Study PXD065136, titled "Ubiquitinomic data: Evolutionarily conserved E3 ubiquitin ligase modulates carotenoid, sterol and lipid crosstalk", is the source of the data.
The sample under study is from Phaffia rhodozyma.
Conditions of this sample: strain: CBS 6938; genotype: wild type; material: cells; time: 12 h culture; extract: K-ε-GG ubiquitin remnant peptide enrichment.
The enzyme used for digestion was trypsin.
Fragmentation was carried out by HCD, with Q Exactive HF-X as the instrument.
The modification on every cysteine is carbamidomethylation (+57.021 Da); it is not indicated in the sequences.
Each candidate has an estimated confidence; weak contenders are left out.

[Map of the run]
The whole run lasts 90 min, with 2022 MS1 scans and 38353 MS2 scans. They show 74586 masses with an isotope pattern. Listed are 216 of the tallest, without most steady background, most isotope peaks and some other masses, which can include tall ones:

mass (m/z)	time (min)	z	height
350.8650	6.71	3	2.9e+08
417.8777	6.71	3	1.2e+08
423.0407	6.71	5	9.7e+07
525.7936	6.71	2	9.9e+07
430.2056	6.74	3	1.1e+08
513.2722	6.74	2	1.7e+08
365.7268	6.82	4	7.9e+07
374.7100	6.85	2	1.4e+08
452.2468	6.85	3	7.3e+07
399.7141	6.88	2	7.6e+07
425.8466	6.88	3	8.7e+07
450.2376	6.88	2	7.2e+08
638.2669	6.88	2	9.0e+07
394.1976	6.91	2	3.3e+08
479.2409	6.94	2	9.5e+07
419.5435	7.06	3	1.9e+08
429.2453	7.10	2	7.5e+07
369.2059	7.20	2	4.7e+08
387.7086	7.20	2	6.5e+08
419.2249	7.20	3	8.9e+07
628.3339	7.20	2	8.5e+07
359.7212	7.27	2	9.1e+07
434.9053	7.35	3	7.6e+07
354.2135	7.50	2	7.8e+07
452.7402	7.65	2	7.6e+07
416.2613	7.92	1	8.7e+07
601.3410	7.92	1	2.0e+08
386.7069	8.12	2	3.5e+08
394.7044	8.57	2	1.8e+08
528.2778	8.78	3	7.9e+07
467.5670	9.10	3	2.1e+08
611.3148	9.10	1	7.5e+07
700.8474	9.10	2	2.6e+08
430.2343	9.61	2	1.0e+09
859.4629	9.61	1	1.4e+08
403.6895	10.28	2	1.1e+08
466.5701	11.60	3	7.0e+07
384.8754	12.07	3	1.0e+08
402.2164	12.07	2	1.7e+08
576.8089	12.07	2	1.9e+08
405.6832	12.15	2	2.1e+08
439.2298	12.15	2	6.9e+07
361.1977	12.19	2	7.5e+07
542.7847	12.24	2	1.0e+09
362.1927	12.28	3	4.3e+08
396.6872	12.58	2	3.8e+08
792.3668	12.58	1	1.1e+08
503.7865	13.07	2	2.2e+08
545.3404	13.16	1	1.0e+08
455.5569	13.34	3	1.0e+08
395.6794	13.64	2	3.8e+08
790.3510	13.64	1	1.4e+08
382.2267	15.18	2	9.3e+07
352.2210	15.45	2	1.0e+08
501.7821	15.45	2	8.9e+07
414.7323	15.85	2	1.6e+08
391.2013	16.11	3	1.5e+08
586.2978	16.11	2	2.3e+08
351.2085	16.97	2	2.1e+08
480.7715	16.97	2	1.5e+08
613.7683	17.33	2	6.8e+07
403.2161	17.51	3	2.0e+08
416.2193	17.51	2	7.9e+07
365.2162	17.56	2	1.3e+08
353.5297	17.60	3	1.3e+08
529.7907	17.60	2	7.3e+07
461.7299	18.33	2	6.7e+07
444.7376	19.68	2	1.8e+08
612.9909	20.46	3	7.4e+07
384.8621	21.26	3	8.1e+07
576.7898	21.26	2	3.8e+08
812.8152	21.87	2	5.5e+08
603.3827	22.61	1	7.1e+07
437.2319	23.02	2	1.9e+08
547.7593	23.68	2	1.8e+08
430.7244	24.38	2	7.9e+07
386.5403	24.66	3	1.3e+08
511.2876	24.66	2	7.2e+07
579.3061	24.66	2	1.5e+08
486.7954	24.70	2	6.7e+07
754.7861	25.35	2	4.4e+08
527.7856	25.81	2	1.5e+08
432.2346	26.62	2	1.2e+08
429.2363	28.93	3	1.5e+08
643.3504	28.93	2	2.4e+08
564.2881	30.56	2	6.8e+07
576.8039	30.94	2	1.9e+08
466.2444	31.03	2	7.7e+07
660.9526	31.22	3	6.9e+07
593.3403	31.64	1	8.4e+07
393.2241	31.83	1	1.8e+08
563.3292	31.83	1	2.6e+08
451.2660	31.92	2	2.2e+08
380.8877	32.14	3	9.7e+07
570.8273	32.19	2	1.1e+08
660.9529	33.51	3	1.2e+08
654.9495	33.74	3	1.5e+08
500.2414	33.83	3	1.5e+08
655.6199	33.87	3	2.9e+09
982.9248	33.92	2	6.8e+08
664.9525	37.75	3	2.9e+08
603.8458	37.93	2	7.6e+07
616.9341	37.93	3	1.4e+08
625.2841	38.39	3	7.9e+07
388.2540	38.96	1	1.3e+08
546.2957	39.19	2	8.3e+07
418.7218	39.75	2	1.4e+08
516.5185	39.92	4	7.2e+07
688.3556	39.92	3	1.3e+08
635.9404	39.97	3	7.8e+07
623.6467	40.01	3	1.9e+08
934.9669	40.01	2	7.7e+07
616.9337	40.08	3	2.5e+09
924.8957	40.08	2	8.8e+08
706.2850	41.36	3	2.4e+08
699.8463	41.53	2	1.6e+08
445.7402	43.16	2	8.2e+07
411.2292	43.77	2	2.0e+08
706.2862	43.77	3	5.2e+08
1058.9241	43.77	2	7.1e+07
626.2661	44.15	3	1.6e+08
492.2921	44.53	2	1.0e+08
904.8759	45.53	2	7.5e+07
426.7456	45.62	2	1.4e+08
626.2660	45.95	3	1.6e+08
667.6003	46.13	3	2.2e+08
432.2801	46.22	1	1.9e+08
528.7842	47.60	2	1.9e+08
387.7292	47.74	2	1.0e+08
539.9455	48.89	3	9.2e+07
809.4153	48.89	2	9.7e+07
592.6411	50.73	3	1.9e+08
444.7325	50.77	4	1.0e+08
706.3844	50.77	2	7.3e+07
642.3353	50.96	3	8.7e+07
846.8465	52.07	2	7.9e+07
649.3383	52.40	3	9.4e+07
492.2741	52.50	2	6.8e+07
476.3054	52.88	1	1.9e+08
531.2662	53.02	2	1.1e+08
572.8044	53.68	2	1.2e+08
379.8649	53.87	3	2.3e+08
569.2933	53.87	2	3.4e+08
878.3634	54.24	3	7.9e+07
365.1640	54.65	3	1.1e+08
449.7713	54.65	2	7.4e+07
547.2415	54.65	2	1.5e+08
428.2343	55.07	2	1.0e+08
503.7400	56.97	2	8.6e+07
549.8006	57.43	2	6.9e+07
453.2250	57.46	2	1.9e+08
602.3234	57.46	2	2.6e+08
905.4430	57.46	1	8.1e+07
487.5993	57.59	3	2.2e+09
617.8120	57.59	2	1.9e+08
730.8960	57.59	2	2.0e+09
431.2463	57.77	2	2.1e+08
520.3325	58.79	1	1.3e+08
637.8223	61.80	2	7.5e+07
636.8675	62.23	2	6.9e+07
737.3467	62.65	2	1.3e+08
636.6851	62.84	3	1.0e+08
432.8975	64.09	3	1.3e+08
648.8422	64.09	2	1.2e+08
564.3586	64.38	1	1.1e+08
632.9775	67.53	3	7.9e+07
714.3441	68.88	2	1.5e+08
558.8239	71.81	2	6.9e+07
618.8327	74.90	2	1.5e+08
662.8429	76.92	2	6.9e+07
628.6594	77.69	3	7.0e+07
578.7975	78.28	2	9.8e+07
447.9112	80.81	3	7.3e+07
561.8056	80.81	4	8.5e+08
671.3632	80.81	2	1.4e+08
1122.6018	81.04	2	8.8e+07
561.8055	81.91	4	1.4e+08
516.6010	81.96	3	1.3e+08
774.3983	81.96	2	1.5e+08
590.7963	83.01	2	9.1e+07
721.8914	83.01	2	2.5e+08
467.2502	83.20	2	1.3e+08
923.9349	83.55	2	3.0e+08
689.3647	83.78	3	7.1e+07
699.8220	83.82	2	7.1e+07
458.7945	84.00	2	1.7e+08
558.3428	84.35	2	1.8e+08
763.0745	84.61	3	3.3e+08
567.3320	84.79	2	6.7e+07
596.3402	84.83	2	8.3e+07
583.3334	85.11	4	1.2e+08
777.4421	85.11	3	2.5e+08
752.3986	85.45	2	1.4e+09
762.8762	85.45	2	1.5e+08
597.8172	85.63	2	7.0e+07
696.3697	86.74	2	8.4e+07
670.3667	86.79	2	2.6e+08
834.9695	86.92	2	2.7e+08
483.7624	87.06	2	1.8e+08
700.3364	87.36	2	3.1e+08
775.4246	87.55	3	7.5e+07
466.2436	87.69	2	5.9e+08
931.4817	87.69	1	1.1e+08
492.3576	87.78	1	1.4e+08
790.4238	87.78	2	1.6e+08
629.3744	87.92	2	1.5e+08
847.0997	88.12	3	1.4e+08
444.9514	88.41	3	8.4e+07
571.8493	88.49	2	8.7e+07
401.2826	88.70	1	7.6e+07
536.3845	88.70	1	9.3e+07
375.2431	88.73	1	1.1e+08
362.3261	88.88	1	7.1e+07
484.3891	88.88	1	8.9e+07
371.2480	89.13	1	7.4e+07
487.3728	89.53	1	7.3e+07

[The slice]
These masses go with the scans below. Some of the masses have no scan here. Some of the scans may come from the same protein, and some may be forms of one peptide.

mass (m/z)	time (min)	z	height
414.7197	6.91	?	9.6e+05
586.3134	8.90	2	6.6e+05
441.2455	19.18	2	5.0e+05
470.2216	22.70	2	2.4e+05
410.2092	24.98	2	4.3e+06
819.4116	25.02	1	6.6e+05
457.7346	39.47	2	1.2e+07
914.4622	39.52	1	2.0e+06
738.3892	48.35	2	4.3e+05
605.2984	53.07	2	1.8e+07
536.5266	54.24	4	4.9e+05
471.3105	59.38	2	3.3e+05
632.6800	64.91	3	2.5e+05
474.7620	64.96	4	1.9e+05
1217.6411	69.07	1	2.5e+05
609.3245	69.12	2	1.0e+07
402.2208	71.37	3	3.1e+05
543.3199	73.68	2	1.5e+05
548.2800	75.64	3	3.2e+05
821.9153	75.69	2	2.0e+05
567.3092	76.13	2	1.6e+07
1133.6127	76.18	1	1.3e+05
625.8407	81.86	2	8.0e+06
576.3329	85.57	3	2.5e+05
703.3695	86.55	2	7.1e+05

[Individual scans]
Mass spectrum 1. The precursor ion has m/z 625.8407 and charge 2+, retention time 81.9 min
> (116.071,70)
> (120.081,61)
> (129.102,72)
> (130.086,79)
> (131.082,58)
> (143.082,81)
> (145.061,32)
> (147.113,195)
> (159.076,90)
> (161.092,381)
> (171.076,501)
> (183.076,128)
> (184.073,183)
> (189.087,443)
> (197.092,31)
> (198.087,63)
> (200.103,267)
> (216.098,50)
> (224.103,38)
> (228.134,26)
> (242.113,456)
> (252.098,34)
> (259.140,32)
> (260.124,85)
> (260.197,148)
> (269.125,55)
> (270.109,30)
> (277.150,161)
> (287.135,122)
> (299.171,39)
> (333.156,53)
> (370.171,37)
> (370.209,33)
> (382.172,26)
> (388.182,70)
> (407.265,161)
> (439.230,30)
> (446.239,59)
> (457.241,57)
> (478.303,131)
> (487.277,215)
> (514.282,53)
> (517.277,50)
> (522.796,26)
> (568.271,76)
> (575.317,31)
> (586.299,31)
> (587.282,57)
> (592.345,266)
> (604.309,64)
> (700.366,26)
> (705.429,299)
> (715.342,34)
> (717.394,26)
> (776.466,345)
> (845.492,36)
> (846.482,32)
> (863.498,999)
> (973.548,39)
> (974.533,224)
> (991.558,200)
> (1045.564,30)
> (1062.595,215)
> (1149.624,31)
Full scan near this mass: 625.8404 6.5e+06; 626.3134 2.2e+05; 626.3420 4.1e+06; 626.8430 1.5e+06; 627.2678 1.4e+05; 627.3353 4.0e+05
Candidate peptides:
  TSAQSALNAFIK | 0.99
Assigned peaks:
147.113,y1
260.197,y2
407.265,y3
478.303,y4
592.345,y5
705.429,y6
776.466,y7
863.498,y8
991.558,y9
1062.595,y10
1149.624,y11
575.317,y11^2
189.087,b2
260.124,b3
388.182,b4
129.102,y1-H2O
130.086,y1-NH3
845.492,y8-H2O
973.548,y9-H2O
974.533,y9-NH3
487.277,y9-H2O^2
1045.564,y10-NH3
522.796,y10-H2O^2
171.076,b2-H2O
242.113,b3-H2O
370.171,b4-H2O
161.092,a2
131.082,internal-SA-CO
159.076,internal-SA
198.087,internal-QS-H2O
200.103,internal-AQ
216.098,internal-QS
228.134,internal-LN
269.125,internal-SAQ-H2O
287.135,internal-SAQ
299.171,internal-ALN
333.156,internal-NAF
370.209,internal-ALNA
446.239,internal-LNAF
120.081,immonium F

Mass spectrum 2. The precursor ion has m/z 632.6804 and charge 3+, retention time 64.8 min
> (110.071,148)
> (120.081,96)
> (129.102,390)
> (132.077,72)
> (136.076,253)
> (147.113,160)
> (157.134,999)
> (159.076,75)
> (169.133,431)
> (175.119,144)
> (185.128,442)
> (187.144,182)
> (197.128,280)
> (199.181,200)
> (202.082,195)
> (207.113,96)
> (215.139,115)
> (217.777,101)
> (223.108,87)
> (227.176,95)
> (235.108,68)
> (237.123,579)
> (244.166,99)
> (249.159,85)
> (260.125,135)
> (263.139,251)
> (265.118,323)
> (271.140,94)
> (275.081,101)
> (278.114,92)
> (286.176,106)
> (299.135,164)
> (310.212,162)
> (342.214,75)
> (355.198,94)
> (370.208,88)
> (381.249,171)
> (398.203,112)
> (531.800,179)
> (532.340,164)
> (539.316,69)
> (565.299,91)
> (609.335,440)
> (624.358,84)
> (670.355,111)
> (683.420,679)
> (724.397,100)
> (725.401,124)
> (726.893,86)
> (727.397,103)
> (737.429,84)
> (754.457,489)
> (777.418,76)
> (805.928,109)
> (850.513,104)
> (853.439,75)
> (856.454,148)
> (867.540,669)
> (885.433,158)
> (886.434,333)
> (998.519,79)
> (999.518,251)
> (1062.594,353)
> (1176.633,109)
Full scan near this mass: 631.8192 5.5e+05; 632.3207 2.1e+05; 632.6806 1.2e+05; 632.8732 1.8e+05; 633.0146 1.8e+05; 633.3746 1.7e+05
Candidate peptides:
  ALTGTLYNPDLKPHLDK | 0.99
Assigned peaks:
147.113,y1
609.335,y5
737.429,y6
850.513,y7
1062.594,y9
531.800,y9^2
1176.633,y10
670.355,y11^2
726.893,y12^2
777.418,y13^2
805.928,y14^2
856.454,y15^2
185.128,b2
286.176,b3
129.102,y1-H2O
539.316,b6-H2O
157.134,a2
260.125,internal-TGT
110.071,immonium H
136.076,immonium Y
727.397,y12^2+i

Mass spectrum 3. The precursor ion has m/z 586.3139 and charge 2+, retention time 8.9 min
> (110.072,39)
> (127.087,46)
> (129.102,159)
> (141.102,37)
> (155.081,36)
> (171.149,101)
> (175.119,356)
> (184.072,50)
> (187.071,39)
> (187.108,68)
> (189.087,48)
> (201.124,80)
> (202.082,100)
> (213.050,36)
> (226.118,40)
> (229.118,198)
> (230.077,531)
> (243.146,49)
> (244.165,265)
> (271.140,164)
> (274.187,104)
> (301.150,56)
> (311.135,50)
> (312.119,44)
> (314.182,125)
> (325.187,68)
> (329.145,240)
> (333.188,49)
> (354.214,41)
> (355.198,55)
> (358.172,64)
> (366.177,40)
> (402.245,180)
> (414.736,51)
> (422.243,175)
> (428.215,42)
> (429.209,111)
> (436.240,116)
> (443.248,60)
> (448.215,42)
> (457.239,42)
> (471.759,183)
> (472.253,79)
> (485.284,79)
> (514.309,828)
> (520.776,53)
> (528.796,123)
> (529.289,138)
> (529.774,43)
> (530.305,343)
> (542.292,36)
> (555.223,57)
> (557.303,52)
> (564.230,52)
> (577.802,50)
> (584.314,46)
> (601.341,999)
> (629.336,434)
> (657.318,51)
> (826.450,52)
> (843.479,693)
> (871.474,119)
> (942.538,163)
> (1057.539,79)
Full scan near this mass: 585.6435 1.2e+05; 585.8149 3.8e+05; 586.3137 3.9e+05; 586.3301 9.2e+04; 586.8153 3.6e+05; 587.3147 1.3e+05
Candidate peptides:
  NDVK[+114.0429]AQQVR | 0.99
Assigned peaks:
175.119,y1
274.187,y2
402.245,y3
530.305,y4
601.341,y5
843.479,y6
422.243,y6^2
942.538,y7
529.289,y8^2
230.077,b2
329.145,b3
584.314,y5-NH3
826.450,y6-NH3
520.776,y8-NH3^2
213.050,b2-NH3
311.135,b3-H2O
312.119,b3-NH3
202.082,a2
301.150,a3
577.802,precursor-NH3^2
314.182,internal-K[+114.0429]A
457.239,internal-DVK[+114.0429]

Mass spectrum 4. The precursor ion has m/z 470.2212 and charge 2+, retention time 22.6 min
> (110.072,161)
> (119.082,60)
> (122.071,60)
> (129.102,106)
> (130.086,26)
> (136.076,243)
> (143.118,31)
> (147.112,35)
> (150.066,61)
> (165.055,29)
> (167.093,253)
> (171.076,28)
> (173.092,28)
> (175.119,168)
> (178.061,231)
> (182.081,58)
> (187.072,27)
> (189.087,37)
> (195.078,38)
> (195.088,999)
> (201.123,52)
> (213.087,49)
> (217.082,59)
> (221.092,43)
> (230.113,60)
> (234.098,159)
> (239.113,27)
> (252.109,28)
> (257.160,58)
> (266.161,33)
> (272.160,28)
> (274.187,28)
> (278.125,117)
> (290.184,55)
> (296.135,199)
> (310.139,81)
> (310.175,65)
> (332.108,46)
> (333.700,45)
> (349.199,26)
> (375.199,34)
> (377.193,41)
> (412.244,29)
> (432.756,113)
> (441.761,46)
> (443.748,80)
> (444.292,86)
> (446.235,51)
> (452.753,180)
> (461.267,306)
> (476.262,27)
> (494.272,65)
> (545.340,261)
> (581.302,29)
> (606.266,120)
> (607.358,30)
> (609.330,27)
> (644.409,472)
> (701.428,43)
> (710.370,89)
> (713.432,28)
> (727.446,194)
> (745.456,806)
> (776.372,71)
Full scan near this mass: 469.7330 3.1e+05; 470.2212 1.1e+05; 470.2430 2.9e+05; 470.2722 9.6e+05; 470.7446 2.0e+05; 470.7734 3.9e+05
Candidate peptides:
  YGICAGNGK | 0.90
Assigned peaks:
147.112,y1
375.199,y4
446.235,y5
606.266,y6
776.372,y8
221.092,b2
129.102,y1-H2O
130.086,y1-NH3
136.076,immonium Y

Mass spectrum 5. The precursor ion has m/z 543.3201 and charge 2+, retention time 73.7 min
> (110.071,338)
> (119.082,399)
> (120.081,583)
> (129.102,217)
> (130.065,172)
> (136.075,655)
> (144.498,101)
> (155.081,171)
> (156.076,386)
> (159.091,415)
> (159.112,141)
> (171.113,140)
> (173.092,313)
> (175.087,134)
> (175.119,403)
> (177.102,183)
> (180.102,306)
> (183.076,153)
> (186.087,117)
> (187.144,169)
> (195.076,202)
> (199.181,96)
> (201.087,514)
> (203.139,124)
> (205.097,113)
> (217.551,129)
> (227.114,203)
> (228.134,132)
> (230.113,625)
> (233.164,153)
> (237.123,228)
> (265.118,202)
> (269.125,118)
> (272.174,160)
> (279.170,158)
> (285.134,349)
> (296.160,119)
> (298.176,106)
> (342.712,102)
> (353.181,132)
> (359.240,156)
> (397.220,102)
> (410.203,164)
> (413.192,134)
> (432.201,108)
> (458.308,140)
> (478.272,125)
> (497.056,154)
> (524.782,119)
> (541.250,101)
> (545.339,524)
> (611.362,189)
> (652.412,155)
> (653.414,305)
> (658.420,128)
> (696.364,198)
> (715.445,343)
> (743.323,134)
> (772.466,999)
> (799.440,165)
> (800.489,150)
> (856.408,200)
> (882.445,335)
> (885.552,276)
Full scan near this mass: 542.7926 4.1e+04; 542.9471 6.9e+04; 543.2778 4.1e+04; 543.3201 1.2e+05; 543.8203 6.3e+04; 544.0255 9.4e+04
Candidate peptides:
  EALGGLSVAIR | 0.99
Assigned peaks:
175.119,y1
359.240,y3
458.308,y4
545.339,y5
658.420,y6
715.445,y7
772.466,y8
885.552,y9
201.087,b2
183.076,b2-H2O
296.160,b3-H2O
353.181,b4-H2O
410.203,b5-H2O
173.092,a2
228.134,internal-LGG

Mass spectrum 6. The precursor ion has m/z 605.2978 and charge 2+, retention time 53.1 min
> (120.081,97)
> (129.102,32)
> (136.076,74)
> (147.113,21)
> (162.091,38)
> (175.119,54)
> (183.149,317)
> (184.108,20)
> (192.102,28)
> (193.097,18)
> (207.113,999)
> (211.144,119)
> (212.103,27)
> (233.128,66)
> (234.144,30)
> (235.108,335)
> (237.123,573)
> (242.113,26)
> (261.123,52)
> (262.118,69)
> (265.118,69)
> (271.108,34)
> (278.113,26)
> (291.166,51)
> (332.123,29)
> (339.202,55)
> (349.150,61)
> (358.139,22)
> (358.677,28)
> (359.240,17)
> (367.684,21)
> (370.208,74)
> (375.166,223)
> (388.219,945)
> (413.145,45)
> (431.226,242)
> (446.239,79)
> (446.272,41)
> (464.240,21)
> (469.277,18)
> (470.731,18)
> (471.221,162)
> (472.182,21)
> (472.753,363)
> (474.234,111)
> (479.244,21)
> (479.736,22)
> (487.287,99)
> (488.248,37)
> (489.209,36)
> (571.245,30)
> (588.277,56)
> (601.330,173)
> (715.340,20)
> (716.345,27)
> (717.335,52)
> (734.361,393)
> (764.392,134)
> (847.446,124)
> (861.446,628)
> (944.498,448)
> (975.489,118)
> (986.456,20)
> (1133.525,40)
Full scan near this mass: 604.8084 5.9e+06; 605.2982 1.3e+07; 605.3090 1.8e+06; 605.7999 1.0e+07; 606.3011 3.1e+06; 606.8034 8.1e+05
Candidate peptides:
  SFNPYNVPGSK | 0.99
Assigned peaks:
147.113,y1
234.144,y2
291.166,y3
388.219,y4
487.287,y5
601.330,y6
764.392,y7
861.446,y8
431.226,y8^2
975.489,y9
488.248,y9^2
235.108,b2
349.150,b3
129.102,y1-H2O
370.208,y4-H2O
469.277,y5-H2O
479.244,y9-H2O^2
479.736,y9-NH3^2
332.123,b3-NH3
207.113,a2
184.108,internal-NP-CO
212.103,internal-NP
233.128,internal-PY-CO
242.113,internal-PGS
261.123,internal-PY
262.118,internal-FN
278.113,internal-YN
375.166,internal-NPY
474.234,internal-PYNV
489.209,internal-NPYN
120.081,immonium F
136.076,immonium Y

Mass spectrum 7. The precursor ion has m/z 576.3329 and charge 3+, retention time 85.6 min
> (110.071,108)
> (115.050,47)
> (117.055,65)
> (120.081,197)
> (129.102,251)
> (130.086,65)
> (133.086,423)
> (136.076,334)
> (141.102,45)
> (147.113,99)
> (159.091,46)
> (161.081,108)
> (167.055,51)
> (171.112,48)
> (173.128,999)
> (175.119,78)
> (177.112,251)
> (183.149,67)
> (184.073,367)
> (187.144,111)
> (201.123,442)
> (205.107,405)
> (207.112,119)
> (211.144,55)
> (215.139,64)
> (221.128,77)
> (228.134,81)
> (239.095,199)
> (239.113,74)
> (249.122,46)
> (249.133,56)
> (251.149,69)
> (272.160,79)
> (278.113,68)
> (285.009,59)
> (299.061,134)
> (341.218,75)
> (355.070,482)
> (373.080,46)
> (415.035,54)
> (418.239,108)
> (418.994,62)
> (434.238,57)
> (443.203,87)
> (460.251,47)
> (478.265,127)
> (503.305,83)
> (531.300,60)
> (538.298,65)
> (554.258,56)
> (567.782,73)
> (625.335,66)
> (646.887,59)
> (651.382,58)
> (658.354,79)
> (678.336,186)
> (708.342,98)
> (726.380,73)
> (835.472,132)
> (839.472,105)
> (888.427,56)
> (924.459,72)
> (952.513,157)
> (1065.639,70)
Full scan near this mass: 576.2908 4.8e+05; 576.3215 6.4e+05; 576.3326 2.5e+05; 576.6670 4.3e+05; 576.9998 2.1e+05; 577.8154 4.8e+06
Candidate peptides:
  SLAYGGLLLLNHTNLK | 0.85
  none of these | 0.15
Assigned peaks:
147.113,y1
839.472,y7
1065.639,y9
646.887,y12^2
201.123,b2
272.160,b3
129.102,y1-H2O
130.086,y1-NH3
173.128,a2
228.134,internal-GGL
278.113,internal-YGG
341.218,internal-LLN
110.071,immonium H
136.076,immonium Y

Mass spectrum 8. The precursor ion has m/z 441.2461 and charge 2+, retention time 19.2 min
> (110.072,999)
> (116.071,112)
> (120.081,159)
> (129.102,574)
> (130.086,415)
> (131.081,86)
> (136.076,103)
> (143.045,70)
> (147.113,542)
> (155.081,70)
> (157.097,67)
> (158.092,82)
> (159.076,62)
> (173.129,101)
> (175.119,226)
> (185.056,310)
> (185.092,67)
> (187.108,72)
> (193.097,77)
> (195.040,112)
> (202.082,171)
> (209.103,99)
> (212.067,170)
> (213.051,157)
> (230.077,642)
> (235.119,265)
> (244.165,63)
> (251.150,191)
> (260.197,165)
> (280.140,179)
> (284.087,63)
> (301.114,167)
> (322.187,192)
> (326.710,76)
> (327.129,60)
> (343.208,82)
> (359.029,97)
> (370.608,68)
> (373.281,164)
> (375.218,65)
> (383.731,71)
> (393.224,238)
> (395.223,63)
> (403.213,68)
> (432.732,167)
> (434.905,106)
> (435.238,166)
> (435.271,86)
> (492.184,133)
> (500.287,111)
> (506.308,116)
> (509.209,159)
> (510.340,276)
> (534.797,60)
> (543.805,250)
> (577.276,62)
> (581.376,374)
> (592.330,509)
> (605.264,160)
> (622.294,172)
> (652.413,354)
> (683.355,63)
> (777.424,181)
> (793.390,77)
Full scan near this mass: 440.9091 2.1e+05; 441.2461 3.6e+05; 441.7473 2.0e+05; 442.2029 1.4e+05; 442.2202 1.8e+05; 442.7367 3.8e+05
Candidate peptides:
  DNAAHLIK | 0.99
Assigned peaks:
147.113,y1
260.197,y2
373.281,y3
510.340,y4
581.376,y5
652.413,y6
326.710,y6^2
383.731,y7^2
230.077,b2
301.114,b3
509.209,b5
622.294,b6
129.102,y1-H2O
130.086,y1-NH3
375.218,y7-NH3^2
212.067,b2-H2O
213.051,b2-NH3
284.087,b3-NH3
492.184,b5-NH3
605.264,b6-NH3
202.082,a2
432.732,precursor-NH3^2
209.103,internal-AH
251.150,internal-HL
280.140,internal-AAH
322.187,internal-AHL
393.224,internal-AAHL
435.271,internal-AHLI
110.072,immonium H

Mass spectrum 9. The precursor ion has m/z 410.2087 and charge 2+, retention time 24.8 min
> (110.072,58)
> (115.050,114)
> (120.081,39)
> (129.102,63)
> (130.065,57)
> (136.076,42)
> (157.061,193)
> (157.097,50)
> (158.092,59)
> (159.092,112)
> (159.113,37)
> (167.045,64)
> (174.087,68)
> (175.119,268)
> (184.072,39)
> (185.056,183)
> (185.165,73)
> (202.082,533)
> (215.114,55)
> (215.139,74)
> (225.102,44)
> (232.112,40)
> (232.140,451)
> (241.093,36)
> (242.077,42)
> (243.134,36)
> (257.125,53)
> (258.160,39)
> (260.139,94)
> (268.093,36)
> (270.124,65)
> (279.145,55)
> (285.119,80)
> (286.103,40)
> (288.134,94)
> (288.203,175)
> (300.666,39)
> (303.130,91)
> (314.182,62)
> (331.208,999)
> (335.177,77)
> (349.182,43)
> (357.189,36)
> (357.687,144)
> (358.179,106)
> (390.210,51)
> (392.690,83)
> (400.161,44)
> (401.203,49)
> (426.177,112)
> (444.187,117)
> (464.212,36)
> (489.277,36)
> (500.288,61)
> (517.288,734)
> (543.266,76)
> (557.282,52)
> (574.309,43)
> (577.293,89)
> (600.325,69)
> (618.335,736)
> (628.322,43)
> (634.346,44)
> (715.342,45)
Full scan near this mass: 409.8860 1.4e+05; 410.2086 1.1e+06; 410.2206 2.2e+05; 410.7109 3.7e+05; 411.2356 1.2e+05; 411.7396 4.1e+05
Candidate peptides:
  SNTWVGR | 0.99
Assigned peaks:
175.119,y1
232.140,y2
331.208,y3
517.288,y4
618.335,y5
202.082,b2
303.130,b3
158.092,y1-NH3
215.114,y2-NH3
314.182,y3-NH3
600.325,y5-H2O
300.666,y5-H2O^2
357.687,y6-H2O^2
358.179,y6-NH3^2
184.072,b2-H2O
185.056,b2-NH3
285.119,b3-H2O
286.103,b3-NH3
174.087,a2
401.203,precursor-H2O^2
129.102,internal-VG-CO
157.097,internal-VG
260.139,internal-TW-CO
270.124,internal-TW-H2O
288.134,internal-TW
159.092,immonium W

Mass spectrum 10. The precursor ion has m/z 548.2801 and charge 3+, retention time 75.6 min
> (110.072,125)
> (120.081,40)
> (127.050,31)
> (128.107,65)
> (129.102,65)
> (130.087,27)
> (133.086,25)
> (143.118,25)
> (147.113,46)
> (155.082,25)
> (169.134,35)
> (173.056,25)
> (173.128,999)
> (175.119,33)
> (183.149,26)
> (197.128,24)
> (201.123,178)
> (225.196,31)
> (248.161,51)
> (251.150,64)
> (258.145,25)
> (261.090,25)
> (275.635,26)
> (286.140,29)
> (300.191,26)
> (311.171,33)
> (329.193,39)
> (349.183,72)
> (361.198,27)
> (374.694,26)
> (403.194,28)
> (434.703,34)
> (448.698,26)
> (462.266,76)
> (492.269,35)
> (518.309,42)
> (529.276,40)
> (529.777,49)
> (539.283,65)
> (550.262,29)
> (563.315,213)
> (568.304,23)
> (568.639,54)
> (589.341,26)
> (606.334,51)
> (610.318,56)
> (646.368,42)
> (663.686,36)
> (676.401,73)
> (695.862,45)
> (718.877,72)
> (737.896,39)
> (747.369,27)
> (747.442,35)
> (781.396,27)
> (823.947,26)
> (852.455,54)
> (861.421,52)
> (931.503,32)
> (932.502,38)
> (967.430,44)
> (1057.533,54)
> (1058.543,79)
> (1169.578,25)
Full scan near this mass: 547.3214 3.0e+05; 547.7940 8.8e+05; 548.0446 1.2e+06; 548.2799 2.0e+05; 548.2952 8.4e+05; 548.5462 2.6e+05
Candidate peptides:
  PSLHDVSCALTLSSR | 0.99
Assigned peaks:
175.119,y1
349.183,y3
462.266,y4
563.315,y5
676.401,y6
747.442,y7
550.262,b5
275.635,b5^2
448.698,b8^2
967.430,b9
110.072,immonium H

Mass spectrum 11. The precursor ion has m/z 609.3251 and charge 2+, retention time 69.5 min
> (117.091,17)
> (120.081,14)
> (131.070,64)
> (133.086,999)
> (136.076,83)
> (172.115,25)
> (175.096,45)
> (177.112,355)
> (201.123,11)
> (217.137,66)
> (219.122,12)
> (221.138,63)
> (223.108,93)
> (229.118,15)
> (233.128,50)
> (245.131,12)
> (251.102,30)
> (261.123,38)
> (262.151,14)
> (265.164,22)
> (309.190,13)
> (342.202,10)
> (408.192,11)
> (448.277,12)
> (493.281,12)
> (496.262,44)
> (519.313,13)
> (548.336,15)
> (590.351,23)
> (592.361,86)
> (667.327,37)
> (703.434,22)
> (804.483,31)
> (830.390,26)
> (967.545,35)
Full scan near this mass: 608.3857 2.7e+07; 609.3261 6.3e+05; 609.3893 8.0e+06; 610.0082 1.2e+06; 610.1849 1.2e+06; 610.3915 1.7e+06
Candidate peptides:
  SYYTLAATSIK | 0.90
Assigned peaks:
448.277,y4
519.313,y5
590.351,y6
703.434,y7
804.483,y8
967.545,y9
251.102,b2
223.108,a2
136.076,immonium Y

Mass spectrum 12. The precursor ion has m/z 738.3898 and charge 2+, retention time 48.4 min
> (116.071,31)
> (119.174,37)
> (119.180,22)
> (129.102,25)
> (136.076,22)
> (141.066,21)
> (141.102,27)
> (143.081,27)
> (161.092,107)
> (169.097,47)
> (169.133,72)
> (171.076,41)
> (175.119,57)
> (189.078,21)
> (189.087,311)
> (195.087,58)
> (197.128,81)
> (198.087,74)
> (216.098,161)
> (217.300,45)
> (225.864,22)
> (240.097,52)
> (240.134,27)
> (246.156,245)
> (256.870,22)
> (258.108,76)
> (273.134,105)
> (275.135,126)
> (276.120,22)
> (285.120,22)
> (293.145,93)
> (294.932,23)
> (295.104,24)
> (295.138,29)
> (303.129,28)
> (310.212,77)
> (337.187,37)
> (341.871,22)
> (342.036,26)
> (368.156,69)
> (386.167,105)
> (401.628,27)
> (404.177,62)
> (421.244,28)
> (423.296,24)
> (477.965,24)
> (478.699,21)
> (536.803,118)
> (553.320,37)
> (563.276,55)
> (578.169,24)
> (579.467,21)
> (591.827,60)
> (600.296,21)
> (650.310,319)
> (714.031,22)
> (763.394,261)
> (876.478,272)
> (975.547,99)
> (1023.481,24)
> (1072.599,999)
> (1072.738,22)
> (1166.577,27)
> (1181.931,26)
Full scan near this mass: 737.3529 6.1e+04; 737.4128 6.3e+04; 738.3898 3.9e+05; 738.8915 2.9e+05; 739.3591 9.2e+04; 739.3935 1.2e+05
Candidate peptides:
  TSSQPVLISTTDAR | 0.99
Assigned peaks:
175.119,y1
246.156,y2
563.276,y5
650.310,y6
763.394,y7
876.478,y8
975.547,y9
1072.599,y10
536.803,y10^2
189.087,b2
276.120,b3
404.177,b4
600.296,b6
591.827,y11-H2O^2
171.076,b2-H2O
258.108,b3-H2O
386.167,b4-H2O
161.092,a2
169.133,internal-PV-CO
197.128,internal-PV
198.087,internal-SQ-H2O
216.098,internal-SQ
285.120,internal-SSQ-H2O
303.129,internal-SSQ
310.212,internal-PVL
423.296,internal-PVLI

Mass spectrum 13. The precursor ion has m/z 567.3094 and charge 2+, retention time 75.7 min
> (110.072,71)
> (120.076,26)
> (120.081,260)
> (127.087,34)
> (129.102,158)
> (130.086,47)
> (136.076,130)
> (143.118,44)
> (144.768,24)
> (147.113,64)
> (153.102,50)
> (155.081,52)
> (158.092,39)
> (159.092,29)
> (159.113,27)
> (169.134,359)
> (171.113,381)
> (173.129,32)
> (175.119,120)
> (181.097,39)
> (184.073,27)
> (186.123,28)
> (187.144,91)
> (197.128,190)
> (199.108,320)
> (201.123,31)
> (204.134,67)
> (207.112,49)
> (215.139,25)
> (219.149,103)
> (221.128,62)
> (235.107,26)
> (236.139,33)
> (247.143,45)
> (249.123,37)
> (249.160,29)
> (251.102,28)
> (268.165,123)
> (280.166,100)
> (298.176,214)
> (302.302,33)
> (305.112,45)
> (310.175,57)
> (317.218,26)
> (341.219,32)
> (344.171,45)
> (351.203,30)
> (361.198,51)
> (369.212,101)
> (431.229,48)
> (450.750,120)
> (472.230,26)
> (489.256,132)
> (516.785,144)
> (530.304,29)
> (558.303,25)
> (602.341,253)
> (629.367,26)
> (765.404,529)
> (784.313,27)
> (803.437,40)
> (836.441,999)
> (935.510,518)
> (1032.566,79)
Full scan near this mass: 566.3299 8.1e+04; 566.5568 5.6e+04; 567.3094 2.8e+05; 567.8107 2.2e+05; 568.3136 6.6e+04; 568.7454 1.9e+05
Candidate peptides:
  TPVAYIQWR | 0.99
Assigned peaks:
175.119,y1
361.198,y2
489.256,y3
602.341,y4
765.404,y5
836.441,y6
935.510,y7
1032.566,y8
516.785,y8^2
199.108,b2
298.176,b3
369.212,b4
158.092,y1-NH3
344.171,y2-NH3
472.230,y3-NH3
181.097,b2-H2O
280.166,b3-H2O
351.203,b4-H2O
171.113,a2
341.219,a4
558.303,precursor-H2O^2
169.134,internal-PV-CO
197.128,internal-PV
207.112,internal-AY-CO
235.107,internal-AY
268.165,internal-PVA
431.229,internal-PVAY
136.076,immonium Y
159.092,immonium W

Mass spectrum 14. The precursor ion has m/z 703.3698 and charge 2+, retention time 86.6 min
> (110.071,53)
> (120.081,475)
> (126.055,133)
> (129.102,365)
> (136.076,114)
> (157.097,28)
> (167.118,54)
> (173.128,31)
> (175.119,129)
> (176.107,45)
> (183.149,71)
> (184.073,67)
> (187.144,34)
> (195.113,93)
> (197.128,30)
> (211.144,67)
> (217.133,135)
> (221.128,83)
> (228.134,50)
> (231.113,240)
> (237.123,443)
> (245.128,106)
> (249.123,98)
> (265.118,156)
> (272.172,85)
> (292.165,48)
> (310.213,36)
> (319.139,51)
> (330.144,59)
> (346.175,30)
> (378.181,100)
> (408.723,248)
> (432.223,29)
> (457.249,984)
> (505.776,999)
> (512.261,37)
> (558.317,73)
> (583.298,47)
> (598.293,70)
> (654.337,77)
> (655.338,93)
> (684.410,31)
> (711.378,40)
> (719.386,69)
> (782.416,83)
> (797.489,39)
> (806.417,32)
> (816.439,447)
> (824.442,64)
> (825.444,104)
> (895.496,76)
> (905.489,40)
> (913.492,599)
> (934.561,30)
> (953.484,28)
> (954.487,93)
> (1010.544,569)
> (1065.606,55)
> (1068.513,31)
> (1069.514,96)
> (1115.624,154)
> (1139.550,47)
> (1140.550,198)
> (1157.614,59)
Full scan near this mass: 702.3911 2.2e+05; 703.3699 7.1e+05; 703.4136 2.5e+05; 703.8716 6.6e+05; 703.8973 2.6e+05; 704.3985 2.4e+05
Candidate peptides:
  FTFPPPGSLMGVR | 0.99
Assigned peaks:
175.119,y1
719.386,y7
816.439,y8
408.723,y8^2
913.492,y9
457.249,y9^2
1010.544,y10
505.776,y10^2
1157.614,y11
249.123,b2
231.113,b2-H2O
378.181,b3-H2O
221.128,a2
129.102,internal-GV-CO
157.097,internal-GV
167.118,internal-PP-CO
195.113,internal-PP
217.133,internal-FP-CO
245.128,internal-FP
292.165,internal-PPP
346.175,internal-TFP
120.081,immonium F

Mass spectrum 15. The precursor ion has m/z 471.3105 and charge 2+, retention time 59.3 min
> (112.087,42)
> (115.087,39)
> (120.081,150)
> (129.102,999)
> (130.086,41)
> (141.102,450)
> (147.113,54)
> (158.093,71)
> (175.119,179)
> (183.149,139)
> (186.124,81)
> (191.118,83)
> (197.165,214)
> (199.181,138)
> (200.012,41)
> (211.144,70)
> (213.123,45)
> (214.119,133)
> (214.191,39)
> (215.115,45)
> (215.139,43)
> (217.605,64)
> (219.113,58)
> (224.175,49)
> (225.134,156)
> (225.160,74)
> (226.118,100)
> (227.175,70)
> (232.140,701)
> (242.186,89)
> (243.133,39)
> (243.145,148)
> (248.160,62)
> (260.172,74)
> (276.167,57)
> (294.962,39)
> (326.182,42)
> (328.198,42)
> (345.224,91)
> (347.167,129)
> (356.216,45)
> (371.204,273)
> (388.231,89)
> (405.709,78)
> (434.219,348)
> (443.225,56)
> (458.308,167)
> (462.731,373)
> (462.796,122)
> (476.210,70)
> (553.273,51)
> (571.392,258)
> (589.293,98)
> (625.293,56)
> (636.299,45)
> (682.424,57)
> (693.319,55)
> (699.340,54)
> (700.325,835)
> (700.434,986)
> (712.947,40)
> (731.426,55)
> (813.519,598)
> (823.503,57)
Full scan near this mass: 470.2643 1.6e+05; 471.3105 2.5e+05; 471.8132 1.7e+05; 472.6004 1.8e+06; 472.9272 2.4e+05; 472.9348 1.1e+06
Candidate peptides:
  KIELLLGR | 0.99
Assigned peaks:
175.119,y1
232.140,y2
345.224,y3
458.308,y4
571.392,y5
700.434,y6
813.519,y7
242.186,b2
158.093,y1-NH3
215.115,y2-NH3
328.198,y3-NH3
682.424,y6-H2O
224.175,b2-H2O
225.160,b2-NH3
214.191,a2
462.796,precursor-NH3^2
356.216,internal-IEL
112.087,immonium R-NH3

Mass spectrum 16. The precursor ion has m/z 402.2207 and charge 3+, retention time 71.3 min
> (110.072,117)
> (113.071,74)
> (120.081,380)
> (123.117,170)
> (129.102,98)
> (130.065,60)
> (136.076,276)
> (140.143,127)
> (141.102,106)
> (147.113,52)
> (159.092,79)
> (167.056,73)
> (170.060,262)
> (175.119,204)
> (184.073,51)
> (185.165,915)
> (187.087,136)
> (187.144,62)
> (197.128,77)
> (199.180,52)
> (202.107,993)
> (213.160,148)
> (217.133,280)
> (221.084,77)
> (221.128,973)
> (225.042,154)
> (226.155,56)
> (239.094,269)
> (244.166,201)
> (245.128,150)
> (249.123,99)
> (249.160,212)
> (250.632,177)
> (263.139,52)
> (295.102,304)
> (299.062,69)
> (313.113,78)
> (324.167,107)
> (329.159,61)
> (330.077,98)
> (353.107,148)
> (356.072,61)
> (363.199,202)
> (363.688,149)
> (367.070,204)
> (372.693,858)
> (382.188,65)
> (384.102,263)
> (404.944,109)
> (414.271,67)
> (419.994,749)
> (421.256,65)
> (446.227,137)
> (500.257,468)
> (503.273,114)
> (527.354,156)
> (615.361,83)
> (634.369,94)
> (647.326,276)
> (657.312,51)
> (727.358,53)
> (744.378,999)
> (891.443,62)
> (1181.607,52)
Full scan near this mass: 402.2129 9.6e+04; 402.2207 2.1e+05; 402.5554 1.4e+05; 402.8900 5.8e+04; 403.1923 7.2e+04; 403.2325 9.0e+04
Candidate peptides:
  VITFPFHTSR | 0.99
Assigned peaks:
175.119,y1
363.199,y3
500.257,y4
250.632,y4^2
647.326,y5
324.167,y5^2
744.378,y6
372.693,y6^2
891.443,y7
446.227,y7^2
213.160,b2
245.128,y2-NH3
727.358,y6-NH3
363.688,y6-H2O^2
185.165,a2
221.128,internal-TF-CO
249.123,internal-TF
382.188,internal-PFH
110.072,immonium H
120.081,immonium F

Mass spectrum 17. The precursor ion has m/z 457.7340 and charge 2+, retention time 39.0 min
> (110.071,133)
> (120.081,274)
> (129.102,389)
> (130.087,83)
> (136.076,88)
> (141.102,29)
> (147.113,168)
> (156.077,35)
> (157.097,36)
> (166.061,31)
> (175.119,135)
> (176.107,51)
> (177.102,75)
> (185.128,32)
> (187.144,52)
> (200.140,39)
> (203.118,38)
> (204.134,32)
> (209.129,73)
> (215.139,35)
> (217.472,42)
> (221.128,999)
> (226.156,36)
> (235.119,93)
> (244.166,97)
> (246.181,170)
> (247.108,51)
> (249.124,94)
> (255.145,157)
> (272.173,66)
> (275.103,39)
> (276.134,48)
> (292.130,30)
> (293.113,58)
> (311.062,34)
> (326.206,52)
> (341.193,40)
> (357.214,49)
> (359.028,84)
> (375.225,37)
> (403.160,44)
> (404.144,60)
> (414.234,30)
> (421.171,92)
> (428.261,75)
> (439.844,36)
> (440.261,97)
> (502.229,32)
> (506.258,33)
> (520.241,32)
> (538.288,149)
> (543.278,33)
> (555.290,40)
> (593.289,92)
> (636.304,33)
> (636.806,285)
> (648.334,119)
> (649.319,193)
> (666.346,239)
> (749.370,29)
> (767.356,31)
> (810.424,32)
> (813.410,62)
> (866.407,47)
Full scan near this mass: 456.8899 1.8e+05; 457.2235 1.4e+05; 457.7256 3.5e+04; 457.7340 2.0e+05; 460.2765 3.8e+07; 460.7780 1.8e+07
Candidate peptides:
  TFQYEVK | 0.99
Assigned peaks:
147.113,y1
246.181,y2
375.225,y3
538.288,y4
666.346,y5
813.410,y6
249.124,b2
129.102,y1-H2O
130.087,y1-NH3
357.214,y3-H2O
648.334,y5-H2O
649.319,y5-NH3
221.128,a2
275.103,internal-YE-H2O
276.134,internal-FQ
292.130,internal-QY
293.113,internal-YE
403.160,internal-QYE-H2O
421.171,internal-QYE
520.241,internal-QYEV
120.081,immonium F
136.076,immonium Y

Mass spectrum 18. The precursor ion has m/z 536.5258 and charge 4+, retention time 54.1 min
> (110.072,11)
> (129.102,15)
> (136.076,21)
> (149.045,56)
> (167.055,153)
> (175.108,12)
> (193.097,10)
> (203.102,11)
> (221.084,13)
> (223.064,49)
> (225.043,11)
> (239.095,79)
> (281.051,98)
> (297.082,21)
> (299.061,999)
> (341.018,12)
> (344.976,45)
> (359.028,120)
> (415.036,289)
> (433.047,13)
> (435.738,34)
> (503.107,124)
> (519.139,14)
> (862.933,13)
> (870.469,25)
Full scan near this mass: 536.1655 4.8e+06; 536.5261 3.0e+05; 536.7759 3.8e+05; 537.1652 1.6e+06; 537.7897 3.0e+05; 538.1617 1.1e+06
Candidate peptides:
  VGYVAQHAFHHLEQHLEK | 0.60
  none of these | 0.40
Assigned peaks:
862.933,y14^2
129.102,a2
110.072,immonium H
136.076,immonium Y

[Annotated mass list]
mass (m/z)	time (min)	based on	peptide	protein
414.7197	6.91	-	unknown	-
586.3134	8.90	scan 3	NDVK[+114.0429]AQQVR	Mrna export factor elf1 (A0A0F7SXJ0)
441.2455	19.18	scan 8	DNAAHLIK	Mrna export factor elf1 (A0A0F7SXJ0)
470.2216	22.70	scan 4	YGICAGNGK	Mrna export factor elf1 (A0A0F7SXJ0)
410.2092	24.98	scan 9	SNTWVGR	Mrna export factor elf1 (A0A0F7SXJ0)
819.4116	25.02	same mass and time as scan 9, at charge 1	SNTWVGR	Mrna export factor elf1 (A0A0F7SXJ0)
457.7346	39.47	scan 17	TFQYEVK	Mrna export factor elf1 (A0A0F7SXJ0)
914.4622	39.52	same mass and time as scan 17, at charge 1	TFQYEVK	Mrna export factor elf1 (A0A0F7SXJ0)
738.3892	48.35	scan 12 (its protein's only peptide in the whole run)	TSSQPVLISTTDAR	Pyridoxamine 5'-phosphate oxidase, Alr4036 family, FMN-binding domain (A0A0F7SWM1) (rests on one peptide)
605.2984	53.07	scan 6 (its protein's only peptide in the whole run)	SFNPYNVPGSK	MICOS complex subunit MIC10 (A0A0F7STY5) (rests on one peptide)
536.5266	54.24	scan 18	VGYVAQHAFHHLEQHLEK (uncertain)	Mrna export factor elf1 (A0A0F7SXJ0), if the peptide is right
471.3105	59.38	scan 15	KIELLLGR	Mrna export factor elf1 (A0A0F7SXJ0)
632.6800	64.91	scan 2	ALTGTLYNPDLKPHLDK	Mrna export factor elf1 (A0A0F7SXJ0)
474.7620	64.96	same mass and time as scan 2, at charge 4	ALTGTLYNPDLKPHLDK	Mrna export factor elf1 (A0A0F7SXJ0)
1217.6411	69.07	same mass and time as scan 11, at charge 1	SYYTLAATSIK	Mrna export factor elf1 (A0A0F7SXJ0)
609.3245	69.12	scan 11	SYYTLAATSIK	Mrna export factor elf1 (A0A0F7SXJ0)
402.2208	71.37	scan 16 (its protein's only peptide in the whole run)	VITFPFHTSR	Hd-domain pdease-like protein (A0A0F7SEM5) (rests on one peptide)
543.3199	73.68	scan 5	EALGGLSVAIR	Mrna export factor elf1 (A0A0F7SXJ0)
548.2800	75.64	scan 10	PSLHDVSCALTLSSR	Mrna export factor elf1 (A0A0F7SXJ0)
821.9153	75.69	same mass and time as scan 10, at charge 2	PSLHDVSCALTLSSR	Mrna export factor elf1 (A0A0F7SXJ0)
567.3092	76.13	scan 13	TPVAYIQWR	Mrna export factor elf1 (A0A0F7SXJ0)
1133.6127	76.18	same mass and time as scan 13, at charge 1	TPVAYIQWR	Mrna export factor elf1 (A0A0F7SXJ0)
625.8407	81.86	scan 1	TSAQSALNAFIK	Mrna export factor elf1 (A0A0F7SXJ0)
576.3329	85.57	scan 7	SLAYGGLLLLNHTNLK	Mrna export factor elf1 (A0A0F7SXJ0)
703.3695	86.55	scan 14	FTFPPPGSLMGVR	Mrna export factor elf1 (A0A0F7SXJ0)

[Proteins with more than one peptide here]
- Scans 1, 2, 3, 4, 5, 7, 8, 9, 10, 11, 13, 14, 15 and 17: 14 peptides of Mrna export factor elf1 (A0A0F7SXJ0, Phaffia rhodozyma). These scans cover residues 104-115, 193-209, 453-468, 475-483, 657-680, 702-716, 771-779, 817-824, 830-836, 844-850, 879-886, 940-950 and 1049-1057 of its 1079 residues. Scan 18 may belong here too.